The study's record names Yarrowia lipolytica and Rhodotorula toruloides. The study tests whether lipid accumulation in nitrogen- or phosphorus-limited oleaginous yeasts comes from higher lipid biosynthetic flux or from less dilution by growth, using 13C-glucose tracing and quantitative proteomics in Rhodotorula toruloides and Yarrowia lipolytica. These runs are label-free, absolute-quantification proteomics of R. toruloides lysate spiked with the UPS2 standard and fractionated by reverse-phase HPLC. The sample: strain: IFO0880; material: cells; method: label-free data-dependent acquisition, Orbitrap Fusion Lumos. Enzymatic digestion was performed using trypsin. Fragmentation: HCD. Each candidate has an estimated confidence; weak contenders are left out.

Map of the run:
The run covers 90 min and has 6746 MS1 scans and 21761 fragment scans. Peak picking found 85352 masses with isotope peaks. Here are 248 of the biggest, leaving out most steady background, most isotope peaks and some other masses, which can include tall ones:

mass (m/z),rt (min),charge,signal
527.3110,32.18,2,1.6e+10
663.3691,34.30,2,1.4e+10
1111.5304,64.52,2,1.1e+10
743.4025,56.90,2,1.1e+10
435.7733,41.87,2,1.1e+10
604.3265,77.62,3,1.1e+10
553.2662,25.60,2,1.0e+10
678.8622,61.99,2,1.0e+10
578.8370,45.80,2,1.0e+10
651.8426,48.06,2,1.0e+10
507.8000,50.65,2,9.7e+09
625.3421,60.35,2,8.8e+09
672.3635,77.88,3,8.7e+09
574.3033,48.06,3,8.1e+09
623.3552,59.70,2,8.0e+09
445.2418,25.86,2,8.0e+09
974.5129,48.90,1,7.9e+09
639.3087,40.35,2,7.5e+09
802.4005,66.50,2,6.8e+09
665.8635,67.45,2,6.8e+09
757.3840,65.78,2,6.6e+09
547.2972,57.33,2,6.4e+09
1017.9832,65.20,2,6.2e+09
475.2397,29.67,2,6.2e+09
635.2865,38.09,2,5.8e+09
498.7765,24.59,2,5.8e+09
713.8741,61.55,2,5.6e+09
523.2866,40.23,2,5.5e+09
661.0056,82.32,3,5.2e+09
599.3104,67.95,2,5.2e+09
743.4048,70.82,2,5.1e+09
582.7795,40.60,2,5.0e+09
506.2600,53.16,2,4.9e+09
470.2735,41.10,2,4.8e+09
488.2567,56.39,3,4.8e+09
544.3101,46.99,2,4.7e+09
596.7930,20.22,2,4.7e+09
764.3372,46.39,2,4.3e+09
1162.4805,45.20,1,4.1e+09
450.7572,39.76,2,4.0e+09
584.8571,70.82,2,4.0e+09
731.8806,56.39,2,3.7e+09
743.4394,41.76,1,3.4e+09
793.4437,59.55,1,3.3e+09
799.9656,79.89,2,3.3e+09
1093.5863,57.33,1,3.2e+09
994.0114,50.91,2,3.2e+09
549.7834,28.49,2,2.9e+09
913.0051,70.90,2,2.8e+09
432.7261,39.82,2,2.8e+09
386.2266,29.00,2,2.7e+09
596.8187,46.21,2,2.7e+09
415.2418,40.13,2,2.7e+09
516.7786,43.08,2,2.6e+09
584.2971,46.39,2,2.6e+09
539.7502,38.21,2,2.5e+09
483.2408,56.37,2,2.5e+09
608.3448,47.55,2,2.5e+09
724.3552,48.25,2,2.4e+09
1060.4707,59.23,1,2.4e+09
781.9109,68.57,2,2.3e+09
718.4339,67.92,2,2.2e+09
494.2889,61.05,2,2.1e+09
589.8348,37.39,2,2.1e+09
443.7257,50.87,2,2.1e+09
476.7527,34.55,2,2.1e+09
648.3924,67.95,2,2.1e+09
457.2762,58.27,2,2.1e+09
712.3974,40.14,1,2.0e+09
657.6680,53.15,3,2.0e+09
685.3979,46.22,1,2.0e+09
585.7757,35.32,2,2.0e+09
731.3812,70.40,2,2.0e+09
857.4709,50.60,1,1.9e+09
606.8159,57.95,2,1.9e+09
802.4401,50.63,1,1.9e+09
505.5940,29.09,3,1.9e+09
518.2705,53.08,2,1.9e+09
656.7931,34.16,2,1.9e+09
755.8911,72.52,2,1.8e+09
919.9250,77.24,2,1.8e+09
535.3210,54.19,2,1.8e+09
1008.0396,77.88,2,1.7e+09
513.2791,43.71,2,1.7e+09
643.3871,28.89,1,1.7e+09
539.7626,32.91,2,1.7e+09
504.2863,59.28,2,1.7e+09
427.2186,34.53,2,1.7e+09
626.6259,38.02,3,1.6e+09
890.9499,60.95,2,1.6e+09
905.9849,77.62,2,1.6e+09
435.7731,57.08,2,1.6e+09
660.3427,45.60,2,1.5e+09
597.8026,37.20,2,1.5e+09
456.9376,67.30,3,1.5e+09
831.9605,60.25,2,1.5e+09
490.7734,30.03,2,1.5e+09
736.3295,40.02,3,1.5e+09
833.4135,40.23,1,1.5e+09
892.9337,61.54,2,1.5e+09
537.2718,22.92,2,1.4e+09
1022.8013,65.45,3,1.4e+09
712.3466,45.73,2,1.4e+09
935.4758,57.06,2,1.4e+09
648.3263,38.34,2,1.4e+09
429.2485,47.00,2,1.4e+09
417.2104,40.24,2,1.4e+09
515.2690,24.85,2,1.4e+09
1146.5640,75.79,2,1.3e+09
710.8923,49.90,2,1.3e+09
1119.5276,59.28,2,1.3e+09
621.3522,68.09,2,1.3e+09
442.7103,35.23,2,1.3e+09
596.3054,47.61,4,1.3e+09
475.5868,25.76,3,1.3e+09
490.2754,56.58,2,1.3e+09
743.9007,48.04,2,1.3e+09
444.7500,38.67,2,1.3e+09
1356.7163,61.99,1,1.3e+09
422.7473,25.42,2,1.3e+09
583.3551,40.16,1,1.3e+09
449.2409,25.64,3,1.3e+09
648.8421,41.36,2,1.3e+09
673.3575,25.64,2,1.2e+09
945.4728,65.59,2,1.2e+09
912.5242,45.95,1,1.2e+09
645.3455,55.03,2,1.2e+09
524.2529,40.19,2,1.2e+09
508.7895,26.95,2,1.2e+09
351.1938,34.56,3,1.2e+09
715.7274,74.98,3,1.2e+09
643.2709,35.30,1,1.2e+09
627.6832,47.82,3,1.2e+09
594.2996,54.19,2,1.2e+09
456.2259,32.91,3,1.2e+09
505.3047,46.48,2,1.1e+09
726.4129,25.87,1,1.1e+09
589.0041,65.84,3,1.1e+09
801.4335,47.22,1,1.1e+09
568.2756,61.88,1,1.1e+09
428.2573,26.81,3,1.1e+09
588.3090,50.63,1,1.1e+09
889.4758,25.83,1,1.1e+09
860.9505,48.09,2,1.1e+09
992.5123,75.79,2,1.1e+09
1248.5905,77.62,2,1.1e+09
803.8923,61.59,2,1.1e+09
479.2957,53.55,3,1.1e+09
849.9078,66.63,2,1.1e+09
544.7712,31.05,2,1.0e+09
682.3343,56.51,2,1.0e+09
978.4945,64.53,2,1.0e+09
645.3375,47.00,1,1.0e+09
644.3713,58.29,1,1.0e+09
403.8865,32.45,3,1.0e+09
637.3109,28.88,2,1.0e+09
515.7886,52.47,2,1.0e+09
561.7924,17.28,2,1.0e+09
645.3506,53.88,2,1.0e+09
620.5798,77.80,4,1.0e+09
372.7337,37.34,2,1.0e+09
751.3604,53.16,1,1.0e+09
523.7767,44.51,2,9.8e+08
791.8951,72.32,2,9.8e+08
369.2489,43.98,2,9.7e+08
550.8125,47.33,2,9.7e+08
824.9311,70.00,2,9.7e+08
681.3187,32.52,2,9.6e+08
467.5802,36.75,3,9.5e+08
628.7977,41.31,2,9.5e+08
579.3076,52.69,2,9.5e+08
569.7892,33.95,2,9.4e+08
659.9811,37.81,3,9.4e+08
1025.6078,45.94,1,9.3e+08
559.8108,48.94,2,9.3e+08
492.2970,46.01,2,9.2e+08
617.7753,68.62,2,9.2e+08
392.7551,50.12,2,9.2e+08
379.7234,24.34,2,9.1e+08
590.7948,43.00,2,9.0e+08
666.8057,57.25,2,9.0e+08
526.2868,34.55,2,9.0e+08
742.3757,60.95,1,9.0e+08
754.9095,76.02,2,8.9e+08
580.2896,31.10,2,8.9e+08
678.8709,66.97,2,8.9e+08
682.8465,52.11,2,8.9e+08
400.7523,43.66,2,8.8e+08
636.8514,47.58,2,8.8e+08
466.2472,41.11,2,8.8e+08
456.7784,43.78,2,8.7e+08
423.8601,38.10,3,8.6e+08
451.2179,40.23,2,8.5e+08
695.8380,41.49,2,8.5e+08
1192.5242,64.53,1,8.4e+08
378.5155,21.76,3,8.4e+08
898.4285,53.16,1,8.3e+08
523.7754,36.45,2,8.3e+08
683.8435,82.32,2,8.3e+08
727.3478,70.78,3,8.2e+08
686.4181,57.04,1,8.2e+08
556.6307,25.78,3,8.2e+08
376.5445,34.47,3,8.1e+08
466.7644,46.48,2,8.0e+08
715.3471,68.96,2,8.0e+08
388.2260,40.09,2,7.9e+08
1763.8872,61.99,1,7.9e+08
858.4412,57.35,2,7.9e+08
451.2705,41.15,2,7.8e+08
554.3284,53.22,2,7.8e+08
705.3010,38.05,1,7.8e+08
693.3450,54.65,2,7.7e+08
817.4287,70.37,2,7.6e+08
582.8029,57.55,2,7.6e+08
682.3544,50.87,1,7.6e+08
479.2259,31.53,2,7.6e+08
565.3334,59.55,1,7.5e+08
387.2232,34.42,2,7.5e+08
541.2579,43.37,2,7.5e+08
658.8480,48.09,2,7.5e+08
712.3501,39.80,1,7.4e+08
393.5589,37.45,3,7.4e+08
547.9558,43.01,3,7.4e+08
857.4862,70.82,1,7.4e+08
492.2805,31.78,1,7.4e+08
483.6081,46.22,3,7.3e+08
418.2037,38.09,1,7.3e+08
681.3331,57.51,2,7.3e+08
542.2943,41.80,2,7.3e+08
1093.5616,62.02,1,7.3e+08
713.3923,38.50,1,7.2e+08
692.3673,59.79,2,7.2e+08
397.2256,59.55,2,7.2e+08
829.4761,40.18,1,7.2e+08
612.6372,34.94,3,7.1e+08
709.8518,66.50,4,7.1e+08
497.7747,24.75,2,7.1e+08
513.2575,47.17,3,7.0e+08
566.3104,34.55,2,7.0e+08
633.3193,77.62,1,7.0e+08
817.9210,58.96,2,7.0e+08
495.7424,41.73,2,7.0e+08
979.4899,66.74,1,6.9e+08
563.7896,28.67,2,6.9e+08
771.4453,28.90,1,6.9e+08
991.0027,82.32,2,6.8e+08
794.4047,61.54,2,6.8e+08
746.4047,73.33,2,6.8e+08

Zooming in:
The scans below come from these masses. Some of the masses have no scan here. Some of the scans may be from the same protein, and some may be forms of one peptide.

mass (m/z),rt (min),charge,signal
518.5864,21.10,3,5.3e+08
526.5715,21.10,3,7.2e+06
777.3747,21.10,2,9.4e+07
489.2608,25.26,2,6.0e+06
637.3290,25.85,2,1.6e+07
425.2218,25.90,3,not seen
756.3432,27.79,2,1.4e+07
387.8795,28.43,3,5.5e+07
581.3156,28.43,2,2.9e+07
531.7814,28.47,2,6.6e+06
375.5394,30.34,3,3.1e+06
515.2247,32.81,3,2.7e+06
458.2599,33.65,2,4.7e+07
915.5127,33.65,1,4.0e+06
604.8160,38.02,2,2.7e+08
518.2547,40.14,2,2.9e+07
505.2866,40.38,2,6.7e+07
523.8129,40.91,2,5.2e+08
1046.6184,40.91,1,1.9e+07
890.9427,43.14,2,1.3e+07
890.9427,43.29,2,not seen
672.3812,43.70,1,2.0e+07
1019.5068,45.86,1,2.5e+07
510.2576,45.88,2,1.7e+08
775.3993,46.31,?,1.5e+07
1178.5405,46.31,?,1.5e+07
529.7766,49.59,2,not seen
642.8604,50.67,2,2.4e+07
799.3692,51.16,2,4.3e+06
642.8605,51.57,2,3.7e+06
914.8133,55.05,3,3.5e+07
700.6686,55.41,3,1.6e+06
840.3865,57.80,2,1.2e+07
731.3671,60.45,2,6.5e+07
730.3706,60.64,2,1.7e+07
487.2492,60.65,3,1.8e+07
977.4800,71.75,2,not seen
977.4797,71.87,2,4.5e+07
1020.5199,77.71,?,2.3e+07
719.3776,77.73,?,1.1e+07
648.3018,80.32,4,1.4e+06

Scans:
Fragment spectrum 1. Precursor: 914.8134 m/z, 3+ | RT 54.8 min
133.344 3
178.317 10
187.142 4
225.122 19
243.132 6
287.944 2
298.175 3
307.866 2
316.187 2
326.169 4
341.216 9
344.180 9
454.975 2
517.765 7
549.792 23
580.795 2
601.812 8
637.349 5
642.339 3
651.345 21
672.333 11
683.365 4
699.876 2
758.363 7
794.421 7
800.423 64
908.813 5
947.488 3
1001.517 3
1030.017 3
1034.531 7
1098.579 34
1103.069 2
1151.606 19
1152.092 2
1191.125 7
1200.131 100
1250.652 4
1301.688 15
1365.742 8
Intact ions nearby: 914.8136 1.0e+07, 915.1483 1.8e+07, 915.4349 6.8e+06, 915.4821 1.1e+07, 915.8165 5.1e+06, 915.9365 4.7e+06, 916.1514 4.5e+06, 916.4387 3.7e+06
Proposed sequence: (+42.01)-SLTPPAASLTATHSPAVPPSSSSSKPPK - 0.90
Protein: 2'-phosphotransferase (FGENESH: predicted gene_2.203, A0A0K3C8H9)
Annotation:
1200.131,y_25^2+
800.423,y_8-NH3
1098.579,y_11
549.792,y_11^2+
225.122,b_2-H2O
1151.606,y_24^2+
341.216,y_3
344.180,b_3
1365.742,y_14
1191.125,y_25-H2O^2+
1034.531,b_11-H2O
243.132,b_2
908.813,parent-H2O^3+
326.169,b_3-H2O
683.365,y_14^2+
1250.652,y_26^2+
1001.517,y_10
316.187,a_3
1103.069,y_23^2+

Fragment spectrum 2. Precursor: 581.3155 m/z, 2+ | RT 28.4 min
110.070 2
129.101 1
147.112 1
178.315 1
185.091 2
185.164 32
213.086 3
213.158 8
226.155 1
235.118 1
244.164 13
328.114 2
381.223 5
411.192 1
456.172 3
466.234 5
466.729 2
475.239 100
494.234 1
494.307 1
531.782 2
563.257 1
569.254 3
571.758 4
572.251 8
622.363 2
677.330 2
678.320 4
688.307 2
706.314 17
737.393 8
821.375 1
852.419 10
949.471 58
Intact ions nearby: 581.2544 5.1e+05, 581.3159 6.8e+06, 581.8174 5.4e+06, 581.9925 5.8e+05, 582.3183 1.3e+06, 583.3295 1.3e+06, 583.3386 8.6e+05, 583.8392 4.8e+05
Proposed sequence: VIPDDQIHPK - 0.99
Protein: RHTO0S03e09494g1_1 (RHTO0S_03e09494g, A0A061AMS3)
Annotation:
475.239,y_8^2+
949.471,y_8
185.164,a_2
706.314,int(PDDQIH)
244.164,y_2
852.419,y_7
213.158,b_2
737.393,y_6
381.223,y_3
466.234,y_8-H2O^2+
213.086,int(PD)
569.254,int(PDDQI)
456.172,int(PDDQ)
622.363,y_5
110.070,Imm-H
466.729,y_8-NH3^2+
328.114,int(PDD)
185.091,int(PD-CO)
531.782,y_9^2+
235.118,int(HP)
494.307,y_4
129.101,y_1-H2O
147.112,y_1
494.234,int(DQIH)
226.155,y_2-H2O

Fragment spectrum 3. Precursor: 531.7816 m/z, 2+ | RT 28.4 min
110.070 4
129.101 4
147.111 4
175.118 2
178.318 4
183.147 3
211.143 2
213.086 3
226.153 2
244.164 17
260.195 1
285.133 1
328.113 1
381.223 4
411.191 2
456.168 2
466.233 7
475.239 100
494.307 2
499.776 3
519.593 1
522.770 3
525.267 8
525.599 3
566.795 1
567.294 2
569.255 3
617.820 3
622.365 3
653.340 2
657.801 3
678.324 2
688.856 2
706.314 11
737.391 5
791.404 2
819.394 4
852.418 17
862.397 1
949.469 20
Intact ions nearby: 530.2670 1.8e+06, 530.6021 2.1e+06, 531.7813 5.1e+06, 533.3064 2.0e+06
Relative to scan 2, this peptide measures about 99.07 Da lighter. Shared peaks include scan 2's y_2, y_3, y_4, y_5, y_6, y_7, y_8 and y_8^2+.
Proposed sequence: IPDDQIHPK - 0.99
Protein: RHTO0S03e09494g1_1 (RHTO0S_03e09494g, A0A061AMS3)
Annotation:
475.239,y_8^2+
949.469,y_8
852.418,y_7
244.164,y_2
706.314,int(PDDQIH)
466.233,y_8-H2O^2+
737.391,y_6
819.394,b_7
147.111,y_1
381.223,y_3
129.101,y_1-H2O
110.070,Imm-H
569.255,b_5
183.147,a_2
213.086,int(PD)
622.365,y_5
522.770,parent-H2O^2+
211.143,b_2
791.404,a_7
456.168,int(PDDQ)
226.153,y_2-H2O
494.307,y_4
328.113,int(PDD)

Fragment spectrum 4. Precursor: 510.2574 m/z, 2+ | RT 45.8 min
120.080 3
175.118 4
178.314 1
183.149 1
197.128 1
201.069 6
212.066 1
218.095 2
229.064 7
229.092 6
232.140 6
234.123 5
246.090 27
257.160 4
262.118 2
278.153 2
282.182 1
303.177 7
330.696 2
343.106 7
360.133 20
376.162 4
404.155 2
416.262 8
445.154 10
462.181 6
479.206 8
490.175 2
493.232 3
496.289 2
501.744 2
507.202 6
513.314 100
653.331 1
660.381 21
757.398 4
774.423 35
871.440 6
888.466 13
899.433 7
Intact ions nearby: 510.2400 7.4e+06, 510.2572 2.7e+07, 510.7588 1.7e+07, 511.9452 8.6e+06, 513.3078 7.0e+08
Proposed sequence: MNNFPLAGR - 0.99
Protein: RHTO0S04e06898g1_1 (RHTO0S_04e06898g, A0A061APQ8)
Annotation:
513.314,y_5
774.423,y_7
246.090,b_2
660.381,y_6
360.133,b_3
888.466,y_8
416.262,y_4
479.206,a_4
229.064,b_2-NH3
303.177,y_3
343.106,b_3-NH3
232.140,y_2
871.440,y_8-NH3
507.202,b_4
229.092,int(NN)
234.123,int(NF-CO)
376.162,int(NNF)
257.160,y_5^2+
757.398,y_7-NH3
175.118,y_1
120.080,Imm-F
501.744,parent-NH3^2+
490.175,b_4-NH3
496.289,y_5-NH3
218.095,a_2
262.118,int(NF)
330.696,y_6^2+
282.182,int(PLA)

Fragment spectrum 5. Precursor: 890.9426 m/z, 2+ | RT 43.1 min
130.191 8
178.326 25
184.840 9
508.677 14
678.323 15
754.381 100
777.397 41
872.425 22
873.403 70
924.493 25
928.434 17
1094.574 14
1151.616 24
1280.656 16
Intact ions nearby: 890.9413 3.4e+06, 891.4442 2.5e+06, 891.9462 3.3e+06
Proposed sequence: IDGSGAEGGLAVPQQPER - 0.90
Protein: FGENESH: predicted gene_6.347 protein (FGENESH: predicted gene_6.347, A0A0K3CCT2)
Annotation:
754.381,y_6
924.493,y_8
1151.616,y_11
928.434,b_11
1280.656,y_12

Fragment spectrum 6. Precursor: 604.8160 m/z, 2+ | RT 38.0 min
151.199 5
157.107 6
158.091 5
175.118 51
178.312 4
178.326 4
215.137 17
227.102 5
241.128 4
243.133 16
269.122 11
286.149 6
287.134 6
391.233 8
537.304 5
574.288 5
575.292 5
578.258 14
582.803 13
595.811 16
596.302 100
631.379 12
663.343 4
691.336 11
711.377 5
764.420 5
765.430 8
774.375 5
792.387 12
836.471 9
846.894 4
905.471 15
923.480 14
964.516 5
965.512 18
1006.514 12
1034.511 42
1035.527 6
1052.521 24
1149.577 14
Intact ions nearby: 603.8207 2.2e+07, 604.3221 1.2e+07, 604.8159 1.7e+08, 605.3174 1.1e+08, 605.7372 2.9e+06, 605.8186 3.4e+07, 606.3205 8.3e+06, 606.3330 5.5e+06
Proposed sequence: REYEITLER - 0.99
Protein: T-complex protein 1 subunit alpha (FGENESH: predicted gene_7.140, A0A0K3CDU1)
Annotation:
596.302,parent-NH3^2+
175.118,y_1
1034.511,b_8
1052.521,y_8
215.137,int(IT)
595.811,parent-H2O^2+
243.133,int(EI)
905.471,b_7
923.480,y_7
578.258,b_4
1006.514,a_8
792.387,b_6
631.379,y_5
269.122,b_2-NH3
691.336,b_5
286.149,b_2
287.134,y_2-NH3
157.107,y_1-H2O
774.375,b_6-H2O
158.091,y_1-NH3
663.343,a_5

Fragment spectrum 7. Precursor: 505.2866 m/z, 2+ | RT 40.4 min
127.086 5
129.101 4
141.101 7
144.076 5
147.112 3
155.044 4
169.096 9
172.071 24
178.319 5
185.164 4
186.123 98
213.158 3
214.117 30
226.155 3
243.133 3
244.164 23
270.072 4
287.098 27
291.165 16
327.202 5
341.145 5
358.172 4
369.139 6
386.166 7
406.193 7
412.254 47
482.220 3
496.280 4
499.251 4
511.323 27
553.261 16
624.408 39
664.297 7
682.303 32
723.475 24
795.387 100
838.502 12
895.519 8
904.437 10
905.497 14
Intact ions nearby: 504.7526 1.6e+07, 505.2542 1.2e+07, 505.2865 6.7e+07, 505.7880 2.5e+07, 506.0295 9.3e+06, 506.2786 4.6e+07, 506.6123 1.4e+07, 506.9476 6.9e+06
Proposed sequence: NGDVLVPAPK - 0.99
Protein: 2'-phosphotransferase (FGENESH: predicted gene_2.203, A0A0K3C8H9)
Annotation:
412.254,y_4
624.408,y_6
287.098,b_3
511.323,y_5
723.475,y_7
172.071,b_2
244.164,y_2
838.502,y_8
169.096,int(PA)
895.519,y_9
386.166,b_4
141.101,int(PA-CO)
369.139,b_4-NH3
144.076,a_2
155.044,b_2-NH3
496.280,parent-H2O^2+
358.172,a_4
499.251,b_5
129.101,y_1-H2O
185.164,int(VL-CO)
270.072,b_3-NH3
213.158,int(VL)
226.155,y_2-H2O
147.112,y_1
482.220,b_5-NH3
Likely also present: NVIEFDGSK [z=2] - b_2 214.117, y_3 291.165, b_3 327.202, y_4 406.193, y_5 553.261, y_6 682.303, y_7 795.387

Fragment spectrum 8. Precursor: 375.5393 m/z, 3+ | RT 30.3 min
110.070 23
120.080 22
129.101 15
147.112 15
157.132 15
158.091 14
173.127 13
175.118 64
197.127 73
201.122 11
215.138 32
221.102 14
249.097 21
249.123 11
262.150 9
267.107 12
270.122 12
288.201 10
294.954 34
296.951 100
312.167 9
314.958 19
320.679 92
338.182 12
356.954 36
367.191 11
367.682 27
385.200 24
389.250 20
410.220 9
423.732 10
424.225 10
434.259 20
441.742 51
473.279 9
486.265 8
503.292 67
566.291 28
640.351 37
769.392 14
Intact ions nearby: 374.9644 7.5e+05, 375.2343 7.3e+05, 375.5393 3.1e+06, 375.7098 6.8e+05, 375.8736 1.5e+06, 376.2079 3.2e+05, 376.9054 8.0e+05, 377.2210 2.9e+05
Proposed sequence: ELLEHNTIR - 0.99
Protein: FGENESH: predicted gene_6.347 protein (FGENESH: predicted gene_6.347, A0A0K3CCT2)
Annotation:
320.679,y_5^2+
503.292,y_4
175.118,y_1
441.742,y_7^2+
640.351,y_5
215.138,a_2
385.200,y_6^2+
110.070,Imm-H
249.097,int(EH-H2O)
389.250,y_3
158.091,y_1-NH3
769.392,y_6
267.107,int(EH)
288.201,y_2
312.167,y_5-NH3^2+
486.265,y_4-NH3

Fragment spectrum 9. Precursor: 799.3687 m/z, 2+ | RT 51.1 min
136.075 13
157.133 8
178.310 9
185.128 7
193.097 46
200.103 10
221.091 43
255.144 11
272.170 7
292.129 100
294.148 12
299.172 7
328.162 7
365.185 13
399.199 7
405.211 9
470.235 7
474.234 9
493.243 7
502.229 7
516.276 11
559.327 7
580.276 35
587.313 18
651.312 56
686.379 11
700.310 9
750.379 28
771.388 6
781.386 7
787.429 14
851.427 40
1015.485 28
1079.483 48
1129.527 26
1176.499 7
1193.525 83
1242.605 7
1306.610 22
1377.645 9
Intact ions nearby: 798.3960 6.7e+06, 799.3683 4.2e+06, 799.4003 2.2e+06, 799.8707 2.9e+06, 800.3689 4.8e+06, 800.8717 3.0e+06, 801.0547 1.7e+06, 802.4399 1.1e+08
Proposed sequence: GYALNC(+125.05)TVASQAM(+15.99)K - 0.99
Protein: T-complex protein 1 subunit alpha (FGENESH: predicted gene_7.140, A0A0K3CDU1)
Annotation:
292.129,b_3
1193.525,y_10
651.312,y_6
1079.483,y_9
193.097,a_2
221.091,b_2
851.427,y_8
580.276,y_5
1015.485,y_9-CH4SO
750.379,y_7
1129.527,y_10-CH4SO
1306.610,y_11
587.313,y_6-CH4SO
787.429,y_8-CH4SO
365.185,y_3
136.075,Imm-Y
294.148,y_2
686.379,y_7-CH4SO
516.276,y_5-CH4SO
200.103,int(QA)
1377.645,y_12
405.211,b_4
157.133,int(AL-CO)
185.128,int(AL)
493.243,y_4
299.172,int(ALN)
502.229,b_5-NH3
1242.605,y_11-CH4SO
1176.499,y_10-NH3

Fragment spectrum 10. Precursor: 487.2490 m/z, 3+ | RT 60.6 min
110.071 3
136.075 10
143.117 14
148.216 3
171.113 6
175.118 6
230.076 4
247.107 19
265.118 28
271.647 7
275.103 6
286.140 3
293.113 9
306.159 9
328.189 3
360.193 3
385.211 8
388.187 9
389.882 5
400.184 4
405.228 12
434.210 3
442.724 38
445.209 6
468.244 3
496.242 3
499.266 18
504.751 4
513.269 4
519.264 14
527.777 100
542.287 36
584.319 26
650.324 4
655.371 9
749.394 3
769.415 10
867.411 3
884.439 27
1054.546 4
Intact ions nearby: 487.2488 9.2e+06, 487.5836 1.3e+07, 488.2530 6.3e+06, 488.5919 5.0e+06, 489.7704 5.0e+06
Proposed sequence: EYLGIDNIHVMR - 0.99
Protein: Myotubularin phosphatase domain-containing protein (Rt10032_c09g3899, A0A511KHN1)
Annotation:
527.777,y_9^2+
442.724,y_7^2+
542.287,y_4
265.118,a_2
884.439,y_7
584.319,y_10^2+
499.266,y_8^2+
143.117,int(LG-CO)
405.228,y_3
136.075,Imm-Y
769.415,y_6
655.371,y_5
306.159,y_2
293.113,b_2
388.187,b_3-H2O
385.211,y_6^2+
271.647,y_4^2+
445.209,b_4-H2O
275.103,b_2-H2O
171.113,int(LG)
175.118,y_1
389.882,y_10^3+
1054.546,y_9
230.076,int(DN)
400.184,int(GIDN)
434.210,y_7-NH3^2+
328.189,y_5^2+
286.140,int(GID)
867.411,y_7-NH3
110.071,Imm-H

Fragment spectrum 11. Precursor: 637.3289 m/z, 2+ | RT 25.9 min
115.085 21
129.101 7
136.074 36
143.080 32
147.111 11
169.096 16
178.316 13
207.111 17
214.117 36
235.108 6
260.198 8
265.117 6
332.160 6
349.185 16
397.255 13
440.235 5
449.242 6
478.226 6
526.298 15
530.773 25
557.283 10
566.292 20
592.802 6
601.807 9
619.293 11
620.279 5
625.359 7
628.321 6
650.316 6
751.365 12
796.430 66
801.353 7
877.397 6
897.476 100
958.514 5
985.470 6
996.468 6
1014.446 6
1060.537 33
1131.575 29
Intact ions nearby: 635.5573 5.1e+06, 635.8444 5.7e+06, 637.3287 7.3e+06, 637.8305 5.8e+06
Proposed sequence: AAAYTGNVEHIK - 0.99
Protein: Arginine methyl transferase (FGENESH: predicted gene_9.7, A0A0K3CK60)
Annotation:
897.476,y_8
796.430,y_7
214.117,b_3
136.074,Imm-Y
1060.537,y_9
143.080,b_2
1131.575,y_10
530.773,y_9^2+
115.085,a_2
566.292,y_10^2+
207.111,int(AY-CO)
526.298,y_4
397.255,y_3
147.111,y_1
557.283,y_10-H2O^2+
601.807,y_11^2+
260.198,y_2
625.359,y_5
129.101,y_1-H2O
628.321,parent-H2O^2+
235.108,int(AY)
265.117,int(YT)
449.242,y_8^2+
877.397,b_9
1014.446,b_10
478.226,b_5
592.802,y_11-H2O^2+
440.235,y_8-H2O^2+

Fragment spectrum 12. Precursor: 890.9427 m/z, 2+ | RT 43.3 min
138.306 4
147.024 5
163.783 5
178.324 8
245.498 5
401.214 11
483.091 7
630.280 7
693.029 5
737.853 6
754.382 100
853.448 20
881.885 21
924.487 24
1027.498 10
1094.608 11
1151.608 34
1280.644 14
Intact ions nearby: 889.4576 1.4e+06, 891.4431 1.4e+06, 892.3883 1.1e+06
Same precursor as scan 5 and at about the same time. The peaks in common include that scan's y_6, y_8, y_11 and y_12.
Proposed sequence: IDGSGAEGGLAVPQQPER - 0.90
Protein: FGENESH: predicted gene_6.347 protein (FGENESH: predicted gene_6.347, A0A0K3CCT2)
Annotation:
754.382,y_6
1151.608,y_11
924.487,y_8
853.448,y_7
1280.644,y_12
1094.608,y_10
401.214,y_3
1027.498,b_12
630.280,b_7

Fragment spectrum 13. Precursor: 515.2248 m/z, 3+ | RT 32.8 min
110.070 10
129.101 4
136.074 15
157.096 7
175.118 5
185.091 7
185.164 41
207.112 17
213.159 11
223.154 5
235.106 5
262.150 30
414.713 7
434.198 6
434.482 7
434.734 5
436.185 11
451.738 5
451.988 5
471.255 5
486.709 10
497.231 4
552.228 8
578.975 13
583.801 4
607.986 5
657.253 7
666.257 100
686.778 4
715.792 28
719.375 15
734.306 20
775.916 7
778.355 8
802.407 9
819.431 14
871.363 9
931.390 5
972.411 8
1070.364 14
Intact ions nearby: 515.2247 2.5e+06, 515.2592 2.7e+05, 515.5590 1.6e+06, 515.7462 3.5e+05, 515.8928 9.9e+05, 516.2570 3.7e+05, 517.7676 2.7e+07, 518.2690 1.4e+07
Proposed sequence: LVC(+125.05)MTHGQDGDSR - 0.99
Protein: Mitochondrial carrier domain-containing protein (AAT19DRAFT_10961, A0A2S9ZYI6)
Annotation:
666.257,y_11^2+
185.164,a_2
262.150,y_2
715.792,y_12^2+
734.306,y_7
436.185,y_8^2+
213.159,b_2
486.709,y_9^2+
110.070,Imm-H
871.363,y_8
552.228,y_10^2+
972.411,y_9
657.253,y_11-H2O^2+
434.198,y_4
175.118,y_1

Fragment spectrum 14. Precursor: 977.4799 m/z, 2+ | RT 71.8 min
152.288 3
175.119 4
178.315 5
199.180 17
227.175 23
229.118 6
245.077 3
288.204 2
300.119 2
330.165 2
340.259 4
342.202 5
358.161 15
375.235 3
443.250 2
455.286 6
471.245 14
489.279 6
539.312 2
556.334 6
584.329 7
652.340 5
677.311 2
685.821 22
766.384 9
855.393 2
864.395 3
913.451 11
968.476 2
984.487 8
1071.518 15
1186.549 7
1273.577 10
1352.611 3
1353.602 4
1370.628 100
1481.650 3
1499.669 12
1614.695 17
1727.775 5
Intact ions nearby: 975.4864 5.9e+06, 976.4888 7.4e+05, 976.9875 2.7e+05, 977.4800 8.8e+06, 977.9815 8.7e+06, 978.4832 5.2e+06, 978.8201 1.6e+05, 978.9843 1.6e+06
Proposed sequence: LLLDEPSDSAFNYNSIR - 0.99
Protein: Methionine aminopeptidase 2 (RHTO0S_03e09868g, A0A061AMY3)
Annotation:
1370.628,y_12
227.175,b_2
685.821,y_12^2+
199.180,a_2
1614.695,y_14
1071.518,y_9
358.161,int(LDE)
471.245,int(LLDE)
1499.669,y_13
913.451,y_7
1273.577,y_11
766.384,y_6
984.487,y_8
584.329,b_5
1186.549,y_10
229.118,int(LD)
455.286,b_4
489.279,y_4
556.334,a_5
652.340,y_5
1727.775,y_15
342.202,int(LLD)
175.119,y_1
340.259,b_3
1353.602,y_12-NH3
864.395,y_15^2+
245.077,int(DE)
1481.650,y_13-H2O
1352.611,y_12-H2O
375.235,y_3
300.119,int(PSD)
677.311,y_12-NH3^2+
968.476,parent-H2O^2+
855.393,y_15-H2O^2+
288.204,y_2

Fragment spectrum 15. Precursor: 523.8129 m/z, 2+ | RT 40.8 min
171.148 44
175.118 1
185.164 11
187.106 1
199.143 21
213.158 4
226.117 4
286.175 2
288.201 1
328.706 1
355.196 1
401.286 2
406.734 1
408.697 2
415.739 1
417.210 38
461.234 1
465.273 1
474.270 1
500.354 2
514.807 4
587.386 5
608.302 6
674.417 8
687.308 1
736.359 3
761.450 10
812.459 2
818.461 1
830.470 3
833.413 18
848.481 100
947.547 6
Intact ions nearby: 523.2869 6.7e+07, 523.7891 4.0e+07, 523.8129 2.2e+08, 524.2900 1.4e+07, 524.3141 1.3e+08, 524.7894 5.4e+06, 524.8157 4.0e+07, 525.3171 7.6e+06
Proposed sequence: VVSSSSVILR - 0.99
Protein: T-complex protein 1 subunit alpha (FGENESH: predicted gene_7.140, A0A0K3CDU1)
Annotation:
848.481,y_8
171.148,a_2
199.143,b_2
761.450,y_7
674.417,y_6
947.547,y_9
587.386,y_5
514.807,parent-H2O^2+
830.470,y_8-H2O
286.175,b_3
401.286,y_3
500.354,y_4
465.273,y_9-H2O^2+
175.118,y_1
355.196,b_4-H2O
187.106,int(VS)
328.706,y_6-H2O^2+
415.739,y_8-H2O^2+
288.201,y_2
Likely also present: VLPQFANEK [z=2] - b_2 213.158, y_4 461.234, y_5 608.302, y_6 736.359, y_7 833.413

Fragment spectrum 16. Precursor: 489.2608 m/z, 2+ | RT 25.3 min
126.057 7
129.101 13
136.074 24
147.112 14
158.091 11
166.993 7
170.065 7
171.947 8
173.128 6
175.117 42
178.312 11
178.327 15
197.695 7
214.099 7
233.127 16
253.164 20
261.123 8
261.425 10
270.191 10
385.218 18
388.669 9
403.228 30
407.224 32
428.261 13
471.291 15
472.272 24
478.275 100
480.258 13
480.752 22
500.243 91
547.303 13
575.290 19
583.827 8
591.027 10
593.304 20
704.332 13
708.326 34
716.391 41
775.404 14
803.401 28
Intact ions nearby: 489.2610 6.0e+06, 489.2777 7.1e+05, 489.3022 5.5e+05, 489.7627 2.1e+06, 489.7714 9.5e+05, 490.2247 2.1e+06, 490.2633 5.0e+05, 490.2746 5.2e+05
Proposed sequence: LRDDGFVR - 0.99
Protein: 2'-phosphotransferase (FGENESH: predicted gene_2.203, A0A0K3C8H9)
Annotation:
478.275,y_4
500.243,b_4
175.117,y_1
708.326,y_6
803.401,b_7
253.164,b_2-NH3
593.304,y_5
575.290,y_5-H2O
385.218,b_3
775.404,a_7
704.332,b_6
480.258,parent-H2O^2+
158.091,y_1-NH3
270.191,b_2

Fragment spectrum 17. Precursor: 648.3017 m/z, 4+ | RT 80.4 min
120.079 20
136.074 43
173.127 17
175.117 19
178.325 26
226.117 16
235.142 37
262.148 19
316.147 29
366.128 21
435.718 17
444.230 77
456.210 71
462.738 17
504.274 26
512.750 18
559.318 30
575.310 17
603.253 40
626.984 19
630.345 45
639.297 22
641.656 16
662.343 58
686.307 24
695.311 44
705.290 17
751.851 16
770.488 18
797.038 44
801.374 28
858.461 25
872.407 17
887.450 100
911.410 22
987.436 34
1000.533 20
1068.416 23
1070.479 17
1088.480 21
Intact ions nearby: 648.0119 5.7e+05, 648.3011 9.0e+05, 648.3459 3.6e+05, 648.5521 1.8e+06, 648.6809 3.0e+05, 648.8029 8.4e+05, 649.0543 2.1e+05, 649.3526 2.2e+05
Proposed sequence: unknown

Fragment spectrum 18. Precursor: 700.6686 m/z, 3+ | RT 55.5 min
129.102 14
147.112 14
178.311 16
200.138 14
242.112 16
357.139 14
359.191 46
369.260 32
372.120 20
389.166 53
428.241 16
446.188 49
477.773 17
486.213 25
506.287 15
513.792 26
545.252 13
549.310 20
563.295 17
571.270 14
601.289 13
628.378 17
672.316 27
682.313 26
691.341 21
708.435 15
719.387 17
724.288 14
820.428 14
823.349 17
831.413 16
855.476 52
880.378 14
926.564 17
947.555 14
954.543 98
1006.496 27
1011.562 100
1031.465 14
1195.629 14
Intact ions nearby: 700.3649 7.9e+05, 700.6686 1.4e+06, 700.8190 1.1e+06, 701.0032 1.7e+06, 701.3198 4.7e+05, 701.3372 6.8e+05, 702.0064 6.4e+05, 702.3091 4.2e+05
Proposed sequence: NHIHC(+47.98)AVGLTGETGVISGMR - 0.35; else other - 0.65
Protein: 2'-phosphotransferase (FGENESH: predicted gene_2.203, A0A0K3C8H9), if the peptide is right
Annotation:
1006.496,y_10
682.313,b_13-H2O^2+
823.349,b_7
719.387,y_7
563.295,y_5
820.428,y_8
724.288,b_6
880.378,b_8

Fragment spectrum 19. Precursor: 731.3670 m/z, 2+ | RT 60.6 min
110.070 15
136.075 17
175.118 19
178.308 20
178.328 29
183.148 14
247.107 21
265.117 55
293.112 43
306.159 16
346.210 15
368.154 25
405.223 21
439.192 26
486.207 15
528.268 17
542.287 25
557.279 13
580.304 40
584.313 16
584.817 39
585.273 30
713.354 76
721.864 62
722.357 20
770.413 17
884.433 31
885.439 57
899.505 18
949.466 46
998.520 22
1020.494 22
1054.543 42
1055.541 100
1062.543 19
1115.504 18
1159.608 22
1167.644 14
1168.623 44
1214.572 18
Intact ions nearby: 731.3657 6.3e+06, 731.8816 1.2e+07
Proposed sequence: EYLGIDN(+0.98)IHVMR at M+1 - 0.75; else EYLGIDNIHVMR at M+2 - 0.15
The extra dalton could be deamidation or an isotope peak.
Protein: Myotubularin phosphatase domain-containing protein (Rt10032_c09g3899, A0A511KHN1)
Annotation, taking the likeliest candidate:
1055.541,y_9
721.864,parent-H2O^2+
885.439,y_7
265.117,a_2
1168.623,y_10
293.112,b_2
584.817,y_10^2+
542.287,y_4
998.520,y_8
405.223,y_3
722.357,parent-NH3^2+
175.118,y_1
770.413,y_6
528.268,y_9^2+
136.075,Imm-Y
306.159,y_2
110.070,Imm-H

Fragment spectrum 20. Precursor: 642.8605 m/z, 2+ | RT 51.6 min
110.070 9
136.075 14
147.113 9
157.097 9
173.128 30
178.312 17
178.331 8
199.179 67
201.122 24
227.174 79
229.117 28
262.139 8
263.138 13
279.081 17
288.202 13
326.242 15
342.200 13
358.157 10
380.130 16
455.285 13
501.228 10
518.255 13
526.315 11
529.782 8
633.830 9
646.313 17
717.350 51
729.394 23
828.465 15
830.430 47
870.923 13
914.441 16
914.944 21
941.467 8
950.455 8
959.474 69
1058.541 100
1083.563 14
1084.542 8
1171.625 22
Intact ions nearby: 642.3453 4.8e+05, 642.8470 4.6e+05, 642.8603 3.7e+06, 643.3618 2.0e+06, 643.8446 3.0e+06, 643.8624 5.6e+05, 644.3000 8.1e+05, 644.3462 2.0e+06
Proposed sequence: ILVELAQQQDK - 0.99
Protein: T-complex protein 1 subunit alpha (FGENESH: predicted gene_7.140, A0A0K3CDU1)
Annotation:
1058.541,y_9
227.174,b_2
959.474,y_8
199.179,a_2
717.350,y_6
830.430,y_7
229.117,int(VE)
201.122,int(VE-CO)
1171.625,y_10
646.313,y_5
326.242,b_3
455.285,b_4
342.200,int(LVE)
518.255,y_4
501.228,y_4-NH3
147.113,y_1
262.139,y_2
941.467,y_8-H2O

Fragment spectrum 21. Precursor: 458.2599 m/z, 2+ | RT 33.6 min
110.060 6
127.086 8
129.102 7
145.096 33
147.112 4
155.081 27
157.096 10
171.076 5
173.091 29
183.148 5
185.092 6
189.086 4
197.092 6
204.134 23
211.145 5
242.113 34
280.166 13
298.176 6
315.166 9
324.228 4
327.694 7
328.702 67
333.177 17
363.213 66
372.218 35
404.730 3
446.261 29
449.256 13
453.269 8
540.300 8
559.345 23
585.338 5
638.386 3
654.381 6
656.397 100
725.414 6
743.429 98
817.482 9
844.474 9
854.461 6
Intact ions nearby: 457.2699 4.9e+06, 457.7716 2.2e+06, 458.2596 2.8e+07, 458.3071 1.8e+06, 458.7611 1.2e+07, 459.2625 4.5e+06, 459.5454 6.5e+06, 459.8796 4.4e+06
Proposed sequence: ATSPLLEGK - 0.99
Protein: Protein YIP (Rt10032_c14g5310, A0A511KLN8)
Annotation:
656.397,y_6
743.429,y_7
328.702,y_6^2+
363.213,y_7-H2O^2+
372.218,y_7^2+
242.113,b_3-H2O
145.096,a_2
173.091,b_2
446.261,y_4
155.081,b_2-H2O
559.345,y_5
204.134,y_2
333.177,y_3
280.166,int(SPL-H2O)
449.256,parent-H2O^2+
157.096,int(SP-CO)
844.474,y_8
315.166,y_3-H2O
453.269,int(PLLE)
129.102,y_1-H2O
185.092,int(SP)
298.176,int(SPL)
725.414,y_7-H2O
171.076,int(TS-H2O)
211.145,int(PL)
183.148,int(PL-CO)
189.086,int(TS)
147.112,y_1
324.228,int(PLL)
638.386,y_6-H2O

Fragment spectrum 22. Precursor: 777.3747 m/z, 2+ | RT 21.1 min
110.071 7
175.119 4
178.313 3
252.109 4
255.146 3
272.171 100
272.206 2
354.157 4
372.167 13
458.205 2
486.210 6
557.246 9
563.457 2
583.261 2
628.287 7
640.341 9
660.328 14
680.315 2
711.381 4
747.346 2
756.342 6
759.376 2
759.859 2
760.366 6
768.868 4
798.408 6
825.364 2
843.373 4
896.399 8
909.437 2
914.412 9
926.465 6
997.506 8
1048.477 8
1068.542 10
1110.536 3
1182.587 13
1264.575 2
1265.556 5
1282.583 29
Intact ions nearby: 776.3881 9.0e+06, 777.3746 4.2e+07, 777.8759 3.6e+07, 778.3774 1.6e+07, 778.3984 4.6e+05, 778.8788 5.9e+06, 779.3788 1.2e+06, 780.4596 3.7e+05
Proposed sequence: AYHNAAQSAPVGDPR - 0.99
Protein: T-complex protein 1 subunit alpha (FGENESH: predicted gene_7.140, A0A0K3CDU1)
Annotation:
272.171,y_2
1282.583,b_13
660.328,y_13^2+
1182.587,y_12
372.167,b_3
1068.542,y_11
640.341,y_6
914.412,b_9
557.246,b_5
997.506,y_10
896.399,b_9-H2O
628.287,b_6
110.071,Imm-H
486.210,b_4
756.342,b_7
798.408,y_8
926.465,y_9
1265.556,b_13-NH3
175.119,y_1
354.157,b_3-H2O
843.373,b_8
711.381,y_7
252.109,int(HN)
768.868,parent-NH3^2+
1110.536,b_11
255.146,y_2-NH3
909.437,y_9-NH3
825.364,b_8-H2O
1264.575,b_13-H2O

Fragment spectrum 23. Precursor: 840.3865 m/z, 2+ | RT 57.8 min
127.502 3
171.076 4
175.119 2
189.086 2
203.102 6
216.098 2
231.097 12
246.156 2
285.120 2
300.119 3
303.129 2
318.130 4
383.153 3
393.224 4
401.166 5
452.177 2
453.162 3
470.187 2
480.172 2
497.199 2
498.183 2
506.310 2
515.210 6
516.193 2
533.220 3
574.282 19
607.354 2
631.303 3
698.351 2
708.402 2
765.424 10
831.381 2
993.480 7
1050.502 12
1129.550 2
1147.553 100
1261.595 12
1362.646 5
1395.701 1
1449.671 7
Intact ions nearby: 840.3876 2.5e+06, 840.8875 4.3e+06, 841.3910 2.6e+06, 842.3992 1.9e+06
Proposed sequence: TESTNPGC(+125.05)GTTLFAR - 0.99
Protein: Uncharacterized protein (AAT19DRAFT_12719, A0A2S9ZVH0)
Annotation:
1147.553,y_10
574.282,y_10^2+
1261.595,y_11
1050.502,y_9
231.097,b_2
765.424,y_7
1449.671,y_13
993.480,y_8
515.210,b_5-H2O
203.102,a_2
401.166,b_4-H2O
1362.646,y_12
393.224,y_3
318.130,b_3
171.076,int(ST-H2O)
533.220,b_5
300.119,b_3-H2O
631.303,y_11^2+
303.129,int(STN)
175.119,y_1
246.156,y_2
831.381,parent-H2O^2+
607.354,y_5
216.098,int(TN)
285.120,int(STN-H2O)
506.310,y_4
708.402,y_6
189.086,int(ST)
516.193,b_5-NH3
1129.550,y_10-H2O

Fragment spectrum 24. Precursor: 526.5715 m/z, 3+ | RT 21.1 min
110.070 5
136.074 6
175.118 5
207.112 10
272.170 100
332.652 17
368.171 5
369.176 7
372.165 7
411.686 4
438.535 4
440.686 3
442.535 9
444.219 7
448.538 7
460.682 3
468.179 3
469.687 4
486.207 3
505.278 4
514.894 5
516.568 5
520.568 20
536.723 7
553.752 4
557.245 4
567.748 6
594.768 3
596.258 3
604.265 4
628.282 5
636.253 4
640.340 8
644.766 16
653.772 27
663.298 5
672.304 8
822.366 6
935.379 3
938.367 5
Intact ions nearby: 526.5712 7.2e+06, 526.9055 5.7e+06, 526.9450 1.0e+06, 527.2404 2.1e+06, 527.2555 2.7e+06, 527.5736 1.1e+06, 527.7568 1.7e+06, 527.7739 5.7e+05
Proposed sequence: no peptide assigned

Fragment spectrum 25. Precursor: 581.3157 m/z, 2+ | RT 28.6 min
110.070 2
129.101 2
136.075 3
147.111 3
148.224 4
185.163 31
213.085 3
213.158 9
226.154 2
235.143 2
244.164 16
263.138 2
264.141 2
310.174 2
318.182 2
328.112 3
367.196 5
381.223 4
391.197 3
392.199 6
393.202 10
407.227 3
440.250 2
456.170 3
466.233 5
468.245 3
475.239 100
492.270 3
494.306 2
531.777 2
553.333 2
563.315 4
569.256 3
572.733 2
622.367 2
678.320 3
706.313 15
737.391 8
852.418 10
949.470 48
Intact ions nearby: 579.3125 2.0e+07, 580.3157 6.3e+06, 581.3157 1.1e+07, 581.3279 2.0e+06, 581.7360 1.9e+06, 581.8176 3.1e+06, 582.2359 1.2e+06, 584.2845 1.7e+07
The same precursor as scan 2 and at about the same time. Recurring here: scan 2's y_3, y_4, y_5, y_6, y_7, y_8, y_8^2+ and y_9^2+.
Proposed sequence: VIPDDQIHPK - 0.99
Protein: RHTO0S03e09494g1_1 (RHTO0S_03e09494g, A0A061AMS3)
Annotation:
475.239,y_8^2+
949.470,y_8
185.163,a_2
244.164,y_2
706.313,int(PDDQIH)
852.418,y_7
213.158,b_2
737.391,y_6
466.233,y_8-H2O^2+
381.223,y_3
213.085,int(PD)
456.170,int(PDDQ)
147.111,y_1
407.227,b_4-H2O
328.112,int(PDD)
569.256,int(PDDQI)
622.367,y_5
129.101,y_1-H2O
226.154,y_2-H2O
110.070,Imm-H
531.777,y_9^2+
494.306,y_4

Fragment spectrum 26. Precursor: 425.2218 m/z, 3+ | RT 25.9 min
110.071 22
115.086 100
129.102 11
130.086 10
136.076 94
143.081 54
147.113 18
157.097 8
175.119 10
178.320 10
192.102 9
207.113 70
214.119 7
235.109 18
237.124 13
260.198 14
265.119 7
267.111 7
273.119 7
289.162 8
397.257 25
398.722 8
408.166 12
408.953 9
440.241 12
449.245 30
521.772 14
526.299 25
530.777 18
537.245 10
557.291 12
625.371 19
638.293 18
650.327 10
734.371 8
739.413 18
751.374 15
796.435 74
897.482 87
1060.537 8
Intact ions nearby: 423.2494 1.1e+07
The same neutral mass as scan 11, at another charge and at about the same time. Shared peaks include that scan's y_3, y_4, y_5, y_7, y_8, y_8^2+, y_9 and y_9^2+.
Proposed sequence: AAAYTGNVEHIK - 0.99
Protein: Arginine methyl transferase (FGENESH: predicted gene_9.7, A0A0K3CK60)
Annotation:
115.086,a_2
136.076,Imm-Y
897.482,y_8
796.435,y_7
207.113,int(AY-CO)
143.081,b_2
449.245,y_8^2+
526.299,y_4
397.257,y_3
110.071,Imm-H
625.371,y_5
530.777,y_9^2+
147.113,y_1
739.413,y_6
235.109,int(AY)
521.772,y_9-H2O^2+
260.198,y_2
237.124,int(YT-CO)
440.241,y_8-H2O^2+
557.291,y_10-H2O^2+
129.102,y_1-H2O
130.086,y_1-NH3
398.722,y_7^2+
1060.537,y_9
267.111,int(EH)
273.119,int(TGN)
214.119,b_3
265.119,int(YT)

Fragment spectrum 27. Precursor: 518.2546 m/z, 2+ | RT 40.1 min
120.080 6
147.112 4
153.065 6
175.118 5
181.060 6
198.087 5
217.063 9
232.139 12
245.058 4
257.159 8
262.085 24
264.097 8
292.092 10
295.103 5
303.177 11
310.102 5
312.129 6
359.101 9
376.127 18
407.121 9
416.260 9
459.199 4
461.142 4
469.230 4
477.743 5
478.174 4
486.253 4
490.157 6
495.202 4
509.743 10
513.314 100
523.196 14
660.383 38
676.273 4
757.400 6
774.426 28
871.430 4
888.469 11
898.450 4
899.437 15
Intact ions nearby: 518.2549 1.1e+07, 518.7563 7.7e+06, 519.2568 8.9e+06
Against scan 4, the neutral mass is about 15.99 Da heavier. Recurring here: that scan's y_2, y_3, y_4, y_5, y_5^2+, y_6, y_7 and y_8. Shifted by that mass: that scan's b_2 to 262.085, b_3 to 376.127, b_4 to 523.196.
Proposed sequence: M(+15.99)NNFPLAGR - 0.99
Protein: RHTO0S04e06898g1_1 (RHTO0S_04e06898g, A0A061APQ8)
Annotation:
513.314,y_5
660.383,y_6
774.426,y_7
262.085,b_2
376.127,b_3
523.196,b_4
232.139,y_2
303.177,y_3
888.469,y_8
509.743,parent-NH3^2+
359.101,b_3-NH3
416.260,y_4
257.159,y_5^2+
757.400,y_7-NH3
312.129,b_3-CH4SO
120.080,Imm-F
198.087,b_2-CH4SO
175.118,y_1
486.253,parent-CH4SO^2+
495.202,a_4
245.058,b_2-NH3
871.430,y_8-NH3
459.199,b_4-CH4SO

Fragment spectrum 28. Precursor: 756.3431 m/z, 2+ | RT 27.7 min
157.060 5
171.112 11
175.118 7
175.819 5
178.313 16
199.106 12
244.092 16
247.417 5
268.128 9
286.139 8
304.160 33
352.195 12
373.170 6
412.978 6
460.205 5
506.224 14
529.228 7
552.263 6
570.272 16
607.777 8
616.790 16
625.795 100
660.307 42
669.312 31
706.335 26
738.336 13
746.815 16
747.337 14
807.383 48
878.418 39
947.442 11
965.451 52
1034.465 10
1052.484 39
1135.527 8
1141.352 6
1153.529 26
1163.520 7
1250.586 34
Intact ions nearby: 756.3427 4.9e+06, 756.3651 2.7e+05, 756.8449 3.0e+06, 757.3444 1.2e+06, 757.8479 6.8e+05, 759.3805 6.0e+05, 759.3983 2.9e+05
Proposed sequence: SSSPTSSATSLSDER - 0.99
Protein: FGENESH: predicted gene_6.347 protein (FGENESH: predicted gene_6.347, A0A0K3CCT2)
Annotation:
625.795,y_12^2+
965.451,y_9
807.383,y_7
660.307,y_13-H2O^2+
878.418,y_8
1052.484,y_10
1250.586,y_12
304.160,y_2
669.312,y_13^2+
1153.529,y_11
706.335,y_6
616.790,y_12-H2O^2+
244.092,b_3-H2O
506.224,y_4
747.337,parent-H2O^2+
199.106,int(PT)
171.112,int(PT-CO)
947.442,y_9-H2O
1034.465,y_10-H2O
268.128,int(SPT-H2O)
1135.527,y_11-H2O
286.139,int(SPT)
175.118,y_1
529.228,b_6-H2O
373.170,int(SSPT)
460.205,b_5
157.060,b_2-H2O

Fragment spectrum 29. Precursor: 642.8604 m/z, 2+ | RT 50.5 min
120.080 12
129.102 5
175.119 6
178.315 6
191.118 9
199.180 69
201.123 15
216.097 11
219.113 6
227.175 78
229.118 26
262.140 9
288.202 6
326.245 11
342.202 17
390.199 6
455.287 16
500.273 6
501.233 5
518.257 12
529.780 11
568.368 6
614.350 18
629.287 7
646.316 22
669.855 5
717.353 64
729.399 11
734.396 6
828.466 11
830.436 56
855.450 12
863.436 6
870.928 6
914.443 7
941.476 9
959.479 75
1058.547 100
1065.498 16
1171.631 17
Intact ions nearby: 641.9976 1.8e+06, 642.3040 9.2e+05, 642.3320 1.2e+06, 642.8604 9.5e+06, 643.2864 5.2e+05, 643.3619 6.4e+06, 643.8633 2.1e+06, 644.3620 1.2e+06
The same precursor as scan 20. The peaks in common include scan 20's y_2, y_4, y_5, y_6, y_7, y_8, y_9 and y_10.
Proposed sequence: ILVELAQQQDK - 0.99
Protein: T-complex protein 1 subunit alpha (FGENESH: predicted gene_7.140, A0A0K3CDU1)
Annotation:
1058.547,y_9
227.175,b_2
959.479,y_8
199.180,a_2
717.353,y_6
830.436,y_7
229.118,int(VE)
646.316,y_5
1171.631,y_10
342.202,int(LVE)
455.287,b_4
201.123,int(VE-CO)
518.257,y_4
326.245,b_3
529.780,y_9^2+
941.476,y_8-H2O
262.140,y_2
629.287,y_5-NH3
390.199,y_3
568.368,b_5
129.102,y_1-H2O
501.233,y_4-NH3

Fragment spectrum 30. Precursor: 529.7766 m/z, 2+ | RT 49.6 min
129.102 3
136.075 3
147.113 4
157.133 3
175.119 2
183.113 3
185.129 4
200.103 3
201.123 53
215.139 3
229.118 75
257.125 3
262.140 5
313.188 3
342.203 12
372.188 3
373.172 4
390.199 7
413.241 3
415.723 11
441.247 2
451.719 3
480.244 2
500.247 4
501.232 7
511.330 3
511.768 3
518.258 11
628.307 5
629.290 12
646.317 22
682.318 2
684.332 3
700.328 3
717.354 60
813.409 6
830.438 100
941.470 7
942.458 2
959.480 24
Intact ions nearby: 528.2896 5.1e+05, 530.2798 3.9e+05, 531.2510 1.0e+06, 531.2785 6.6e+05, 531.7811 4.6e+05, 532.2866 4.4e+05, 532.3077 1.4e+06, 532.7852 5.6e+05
Relative to scan 29, this peptide measures about 226.17 Da lighter. Shared peaks include that scan's y_2, y_3, y_4, y_5, y_6, y_7 and y_8. Shifted by that mass: scan 29's b_4 to 229.118 (b_2 here), b_5 to 342.203 (b_3 here).
Proposed sequence: VELAQQQDK - 0.99
Protein: T-complex protein 1 subunit alpha (FGENESH: predicted gene_7.140, A0A0K3CDU1)
Annotation:
830.438,y_7
229.118,b_2
717.354,y_6
201.123,a_2
959.480,y_8
646.317,y_5
342.203,b_3
629.290,y_5-NH3
415.723,y_7^2+
518.258,y_4
501.232,y_4-NH3
390.199,y_3
941.470,y_8-H2O
813.409,y_7-NH3
628.307,y_5-H2O
262.140,y_2
147.113,y_1
500.247,y_4-H2O
373.172,y_3-NH3
185.129,int(LA)
129.102,y_1-H2O
413.241,b_4
157.133,int(LA-CO)
700.328,y_6-NH3
372.188,y_3-H2O
313.188,int(LAQ)
200.103,int(AQ)
257.125,int(QQ)
441.247,int(LAQQ)
942.458,y_8-NH3
480.244,y_8^2+

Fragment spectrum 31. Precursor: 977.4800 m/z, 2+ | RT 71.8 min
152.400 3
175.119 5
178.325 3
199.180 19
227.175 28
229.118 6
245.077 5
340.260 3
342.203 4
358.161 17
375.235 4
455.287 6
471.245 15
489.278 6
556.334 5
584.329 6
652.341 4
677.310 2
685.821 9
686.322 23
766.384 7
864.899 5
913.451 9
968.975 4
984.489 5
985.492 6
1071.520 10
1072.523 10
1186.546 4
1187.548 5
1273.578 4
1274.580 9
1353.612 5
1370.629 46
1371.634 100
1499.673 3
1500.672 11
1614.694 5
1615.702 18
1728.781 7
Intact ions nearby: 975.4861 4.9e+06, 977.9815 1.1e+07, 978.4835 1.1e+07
The same precursor as scan 14 and at about the same time. Recurring here: scan 14's y_8, y_9, y_10, y_11, y_12, y_12^2+, y_13 and y_14.
Proposed sequence: LLLDEPSDSAFNYNSIR - 0.99
Protein: Methionine aminopeptidase 2 (RHTO0S_03e09868g, A0A061AMY3)
Annotation:
1370.629,y_12
227.175,b_2
199.180,a_2
358.161,int(LDE)
471.245,int(LLDE)
1072.523,y_9 isotope
1071.520,y_9
913.451,y_7
685.821,y_12^2+
766.384,y_6
584.329,b_5
229.118,int(LD)
455.287,b_4
985.492,y_8 isotope
489.278,y_4
984.489,y_8
1187.548,y_10 isotope
175.119,y_1
556.334,a_5
1353.612,y_12-NH3
1614.694,y_14
245.077,int(DE)
342.203,int(LLD)
652.341,y_5
1273.578,y_11
375.235,y_3
1186.546,y_10
968.975,parent-NH3^2+
340.260,b_3
1499.673,y_13
677.310,y_12-NH3^2+

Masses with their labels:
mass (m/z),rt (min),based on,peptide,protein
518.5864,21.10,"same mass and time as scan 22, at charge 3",AYHNAAQSAPVGDPR,T-complex protein 1 subunit alpha (A0A0K3CDU1)
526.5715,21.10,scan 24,unlabelled,-
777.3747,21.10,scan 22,AYHNAAQSAPVGDPR,T-complex protein 1 subunit alpha (A0A0K3CDU1)
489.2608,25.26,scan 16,LRDDGFVR,2'-phosphotransferase (A0A0K3C8H9)
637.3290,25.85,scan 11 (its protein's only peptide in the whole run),AAAYTGNVEHIK,Arginine methyl transferase (A0A0K3CK60) (rests on one peptide)
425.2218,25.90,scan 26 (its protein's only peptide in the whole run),AAAYTGNVEHIK,Arginine methyl transferase (A0A0K3CK60) (rests on one peptide)
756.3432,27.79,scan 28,SSSPTSSATSLSDER,FGENESH: predicted gene_6.347 protein (A0A0K3CCT2)
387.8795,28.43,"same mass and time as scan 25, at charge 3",VIPDDQIHPK,RHTO0S03e09494g1_1 (A0A061AMS3)
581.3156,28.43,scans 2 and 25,VIPDDQIHPK,RHTO0S03e09494g1_1 (A0A061AMS3)
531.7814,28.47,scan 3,IPDDQIHPK,RHTO0S03e09494g1_1 (A0A061AMS3)
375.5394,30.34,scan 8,ELLEHNTIR,FGENESH: predicted gene_6.347 protein (A0A0K3CCT2)
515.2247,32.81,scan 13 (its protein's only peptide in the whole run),LVC(+125.05)MTHGQDGDSR,Mitochondrial carrier domain-containing protein (A0A2S9ZYI6) (rests on one peptide)
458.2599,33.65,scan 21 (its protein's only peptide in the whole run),ATSPLLEGK,Protein YIP (A0A511KLN8) (rests on one peptide)
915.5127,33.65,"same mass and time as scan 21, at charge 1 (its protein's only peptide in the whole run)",ATSPLLEGK,Protein YIP (A0A511KLN8) (rests on one peptide)
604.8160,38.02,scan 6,REYEITLER,T-complex protein 1 subunit alpha (A0A0K3CDU1)
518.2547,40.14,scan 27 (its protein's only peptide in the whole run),M(+15.99)NNFPLAGR,RHTO0S04e06898g1_1 (A0A061APQ8) (rests on one peptide)
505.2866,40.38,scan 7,NGDVLVPAPK,2'-phosphotransferase (A0A0K3C8H9)
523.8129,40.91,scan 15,VVSSSSVILR,T-complex protein 1 subunit alpha (A0A0K3CDU1)
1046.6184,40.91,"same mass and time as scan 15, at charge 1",VVSSSSVILR,T-complex protein 1 subunit alpha (A0A0K3CDU1)
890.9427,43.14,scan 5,IDGSGAEGGLAVPQQPER,FGENESH: predicted gene_6.347 protein (A0A0K3CCT2)
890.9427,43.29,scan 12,IDGSGAEGGLAVPQQPER,FGENESH: predicted gene_6.347 protein (A0A0K3CCT2)
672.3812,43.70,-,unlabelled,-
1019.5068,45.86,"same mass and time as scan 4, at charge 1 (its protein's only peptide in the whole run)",MNNFPLAGR,RHTO0S04e06898g1_1 (A0A061APQ8) (rests on one peptide)
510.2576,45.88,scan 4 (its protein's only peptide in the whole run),MNNFPLAGR,RHTO0S04e06898g1_1 (A0A061APQ8) (rests on one peptide)
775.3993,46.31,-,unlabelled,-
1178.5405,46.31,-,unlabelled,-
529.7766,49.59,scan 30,VELAQQQDK,T-complex protein 1 subunit alpha (A0A0K3CDU1)
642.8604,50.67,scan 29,ILVELAQQQDK,T-complex protein 1 subunit alpha (A0A0K3CDU1)
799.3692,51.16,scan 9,GYALNC(+125.05)TVASQAM(+15.99)K,T-complex protein 1 subunit alpha (A0A0K3CDU1)
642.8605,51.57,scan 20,ILVELAQQQDK,T-complex protein 1 subunit alpha (A0A0K3CDU1)
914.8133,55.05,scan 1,(+42.01)-SLTPPAASLTATHSPAVPPSSSSSKPPK,2'-phosphotransferase (A0A0K3C8H9)
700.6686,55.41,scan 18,NHIHC(+47.98)AVGLTGETGVISGMR (only a guess),"2'-phosphotransferase (A0A0K3C8H9), if the peptide is right"
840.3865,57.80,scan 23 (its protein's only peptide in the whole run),TESTNPGC(+125.05)GTTLFAR,Uncharacterized protein (A0A2S9ZVH0) (rests on one peptide)
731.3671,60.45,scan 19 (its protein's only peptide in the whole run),EYLGIDN(+0.98)IHVMR at M+1 (uncertain),Myotubularin phosphatase domain-containing protein (A0A511KHN1) (rests on one peptide)
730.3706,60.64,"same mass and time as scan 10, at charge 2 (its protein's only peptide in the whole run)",EYLGIDNIHVMR,Myotubularin phosphatase domain-containing protein (A0A511KHN1) (rests on one peptide)
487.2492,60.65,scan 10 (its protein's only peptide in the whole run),EYLGIDNIHVMR,Myotubularin phosphatase domain-containing protein (A0A511KHN1) (rests on one peptide)
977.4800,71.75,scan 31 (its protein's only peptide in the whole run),LLLDEPSDSAFNYNSIR,Methionine aminopeptidase 2 (A0A061AMY3) (rests on one peptide)
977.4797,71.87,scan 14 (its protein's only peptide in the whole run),LLLDEPSDSAFNYNSIR,Methionine aminopeptidase 2 (A0A061AMY3) (rests on one peptide)
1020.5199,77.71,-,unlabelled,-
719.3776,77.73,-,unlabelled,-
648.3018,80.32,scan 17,unlabelled,-

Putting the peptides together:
- Scans 1, 7 and 16: 3 peptides of 2'-phosphotransferase (FGENESH: predicted gene_2.203, A0A0K3C8H9). These scans cover residues 2-29, 62-69 and 235-244 of its 246 residues. Scan 18 may belong here too.
- Scans 2, 3 and 25: 2 peptides of RHTO0S03e09494g1_1 (RHTO0S_03e09494g, A0A061AMS3). These scans cover residues 300-309 of its 417 residues.
- Scans 5, 8, 12 and 28: 3 peptides of FGENESH: predicted gene_6.347 protein (FGENESH: predicted gene_6.347, A0A0K3CCT2). These scans cover residues 377-394, 1069-1083 and 1363-1371 of its 1510 residues.
- Scans 6, 9, 15, 20, 22, 29 and 30: 6 peptides of T-complex protein 1 subunit alpha (FGENESH: predicted gene_7.140, A0A0K3CDU1). These scans cover residues 86-96, 225-238, 278-286, 381-390 and 481-495 of its 560 residues.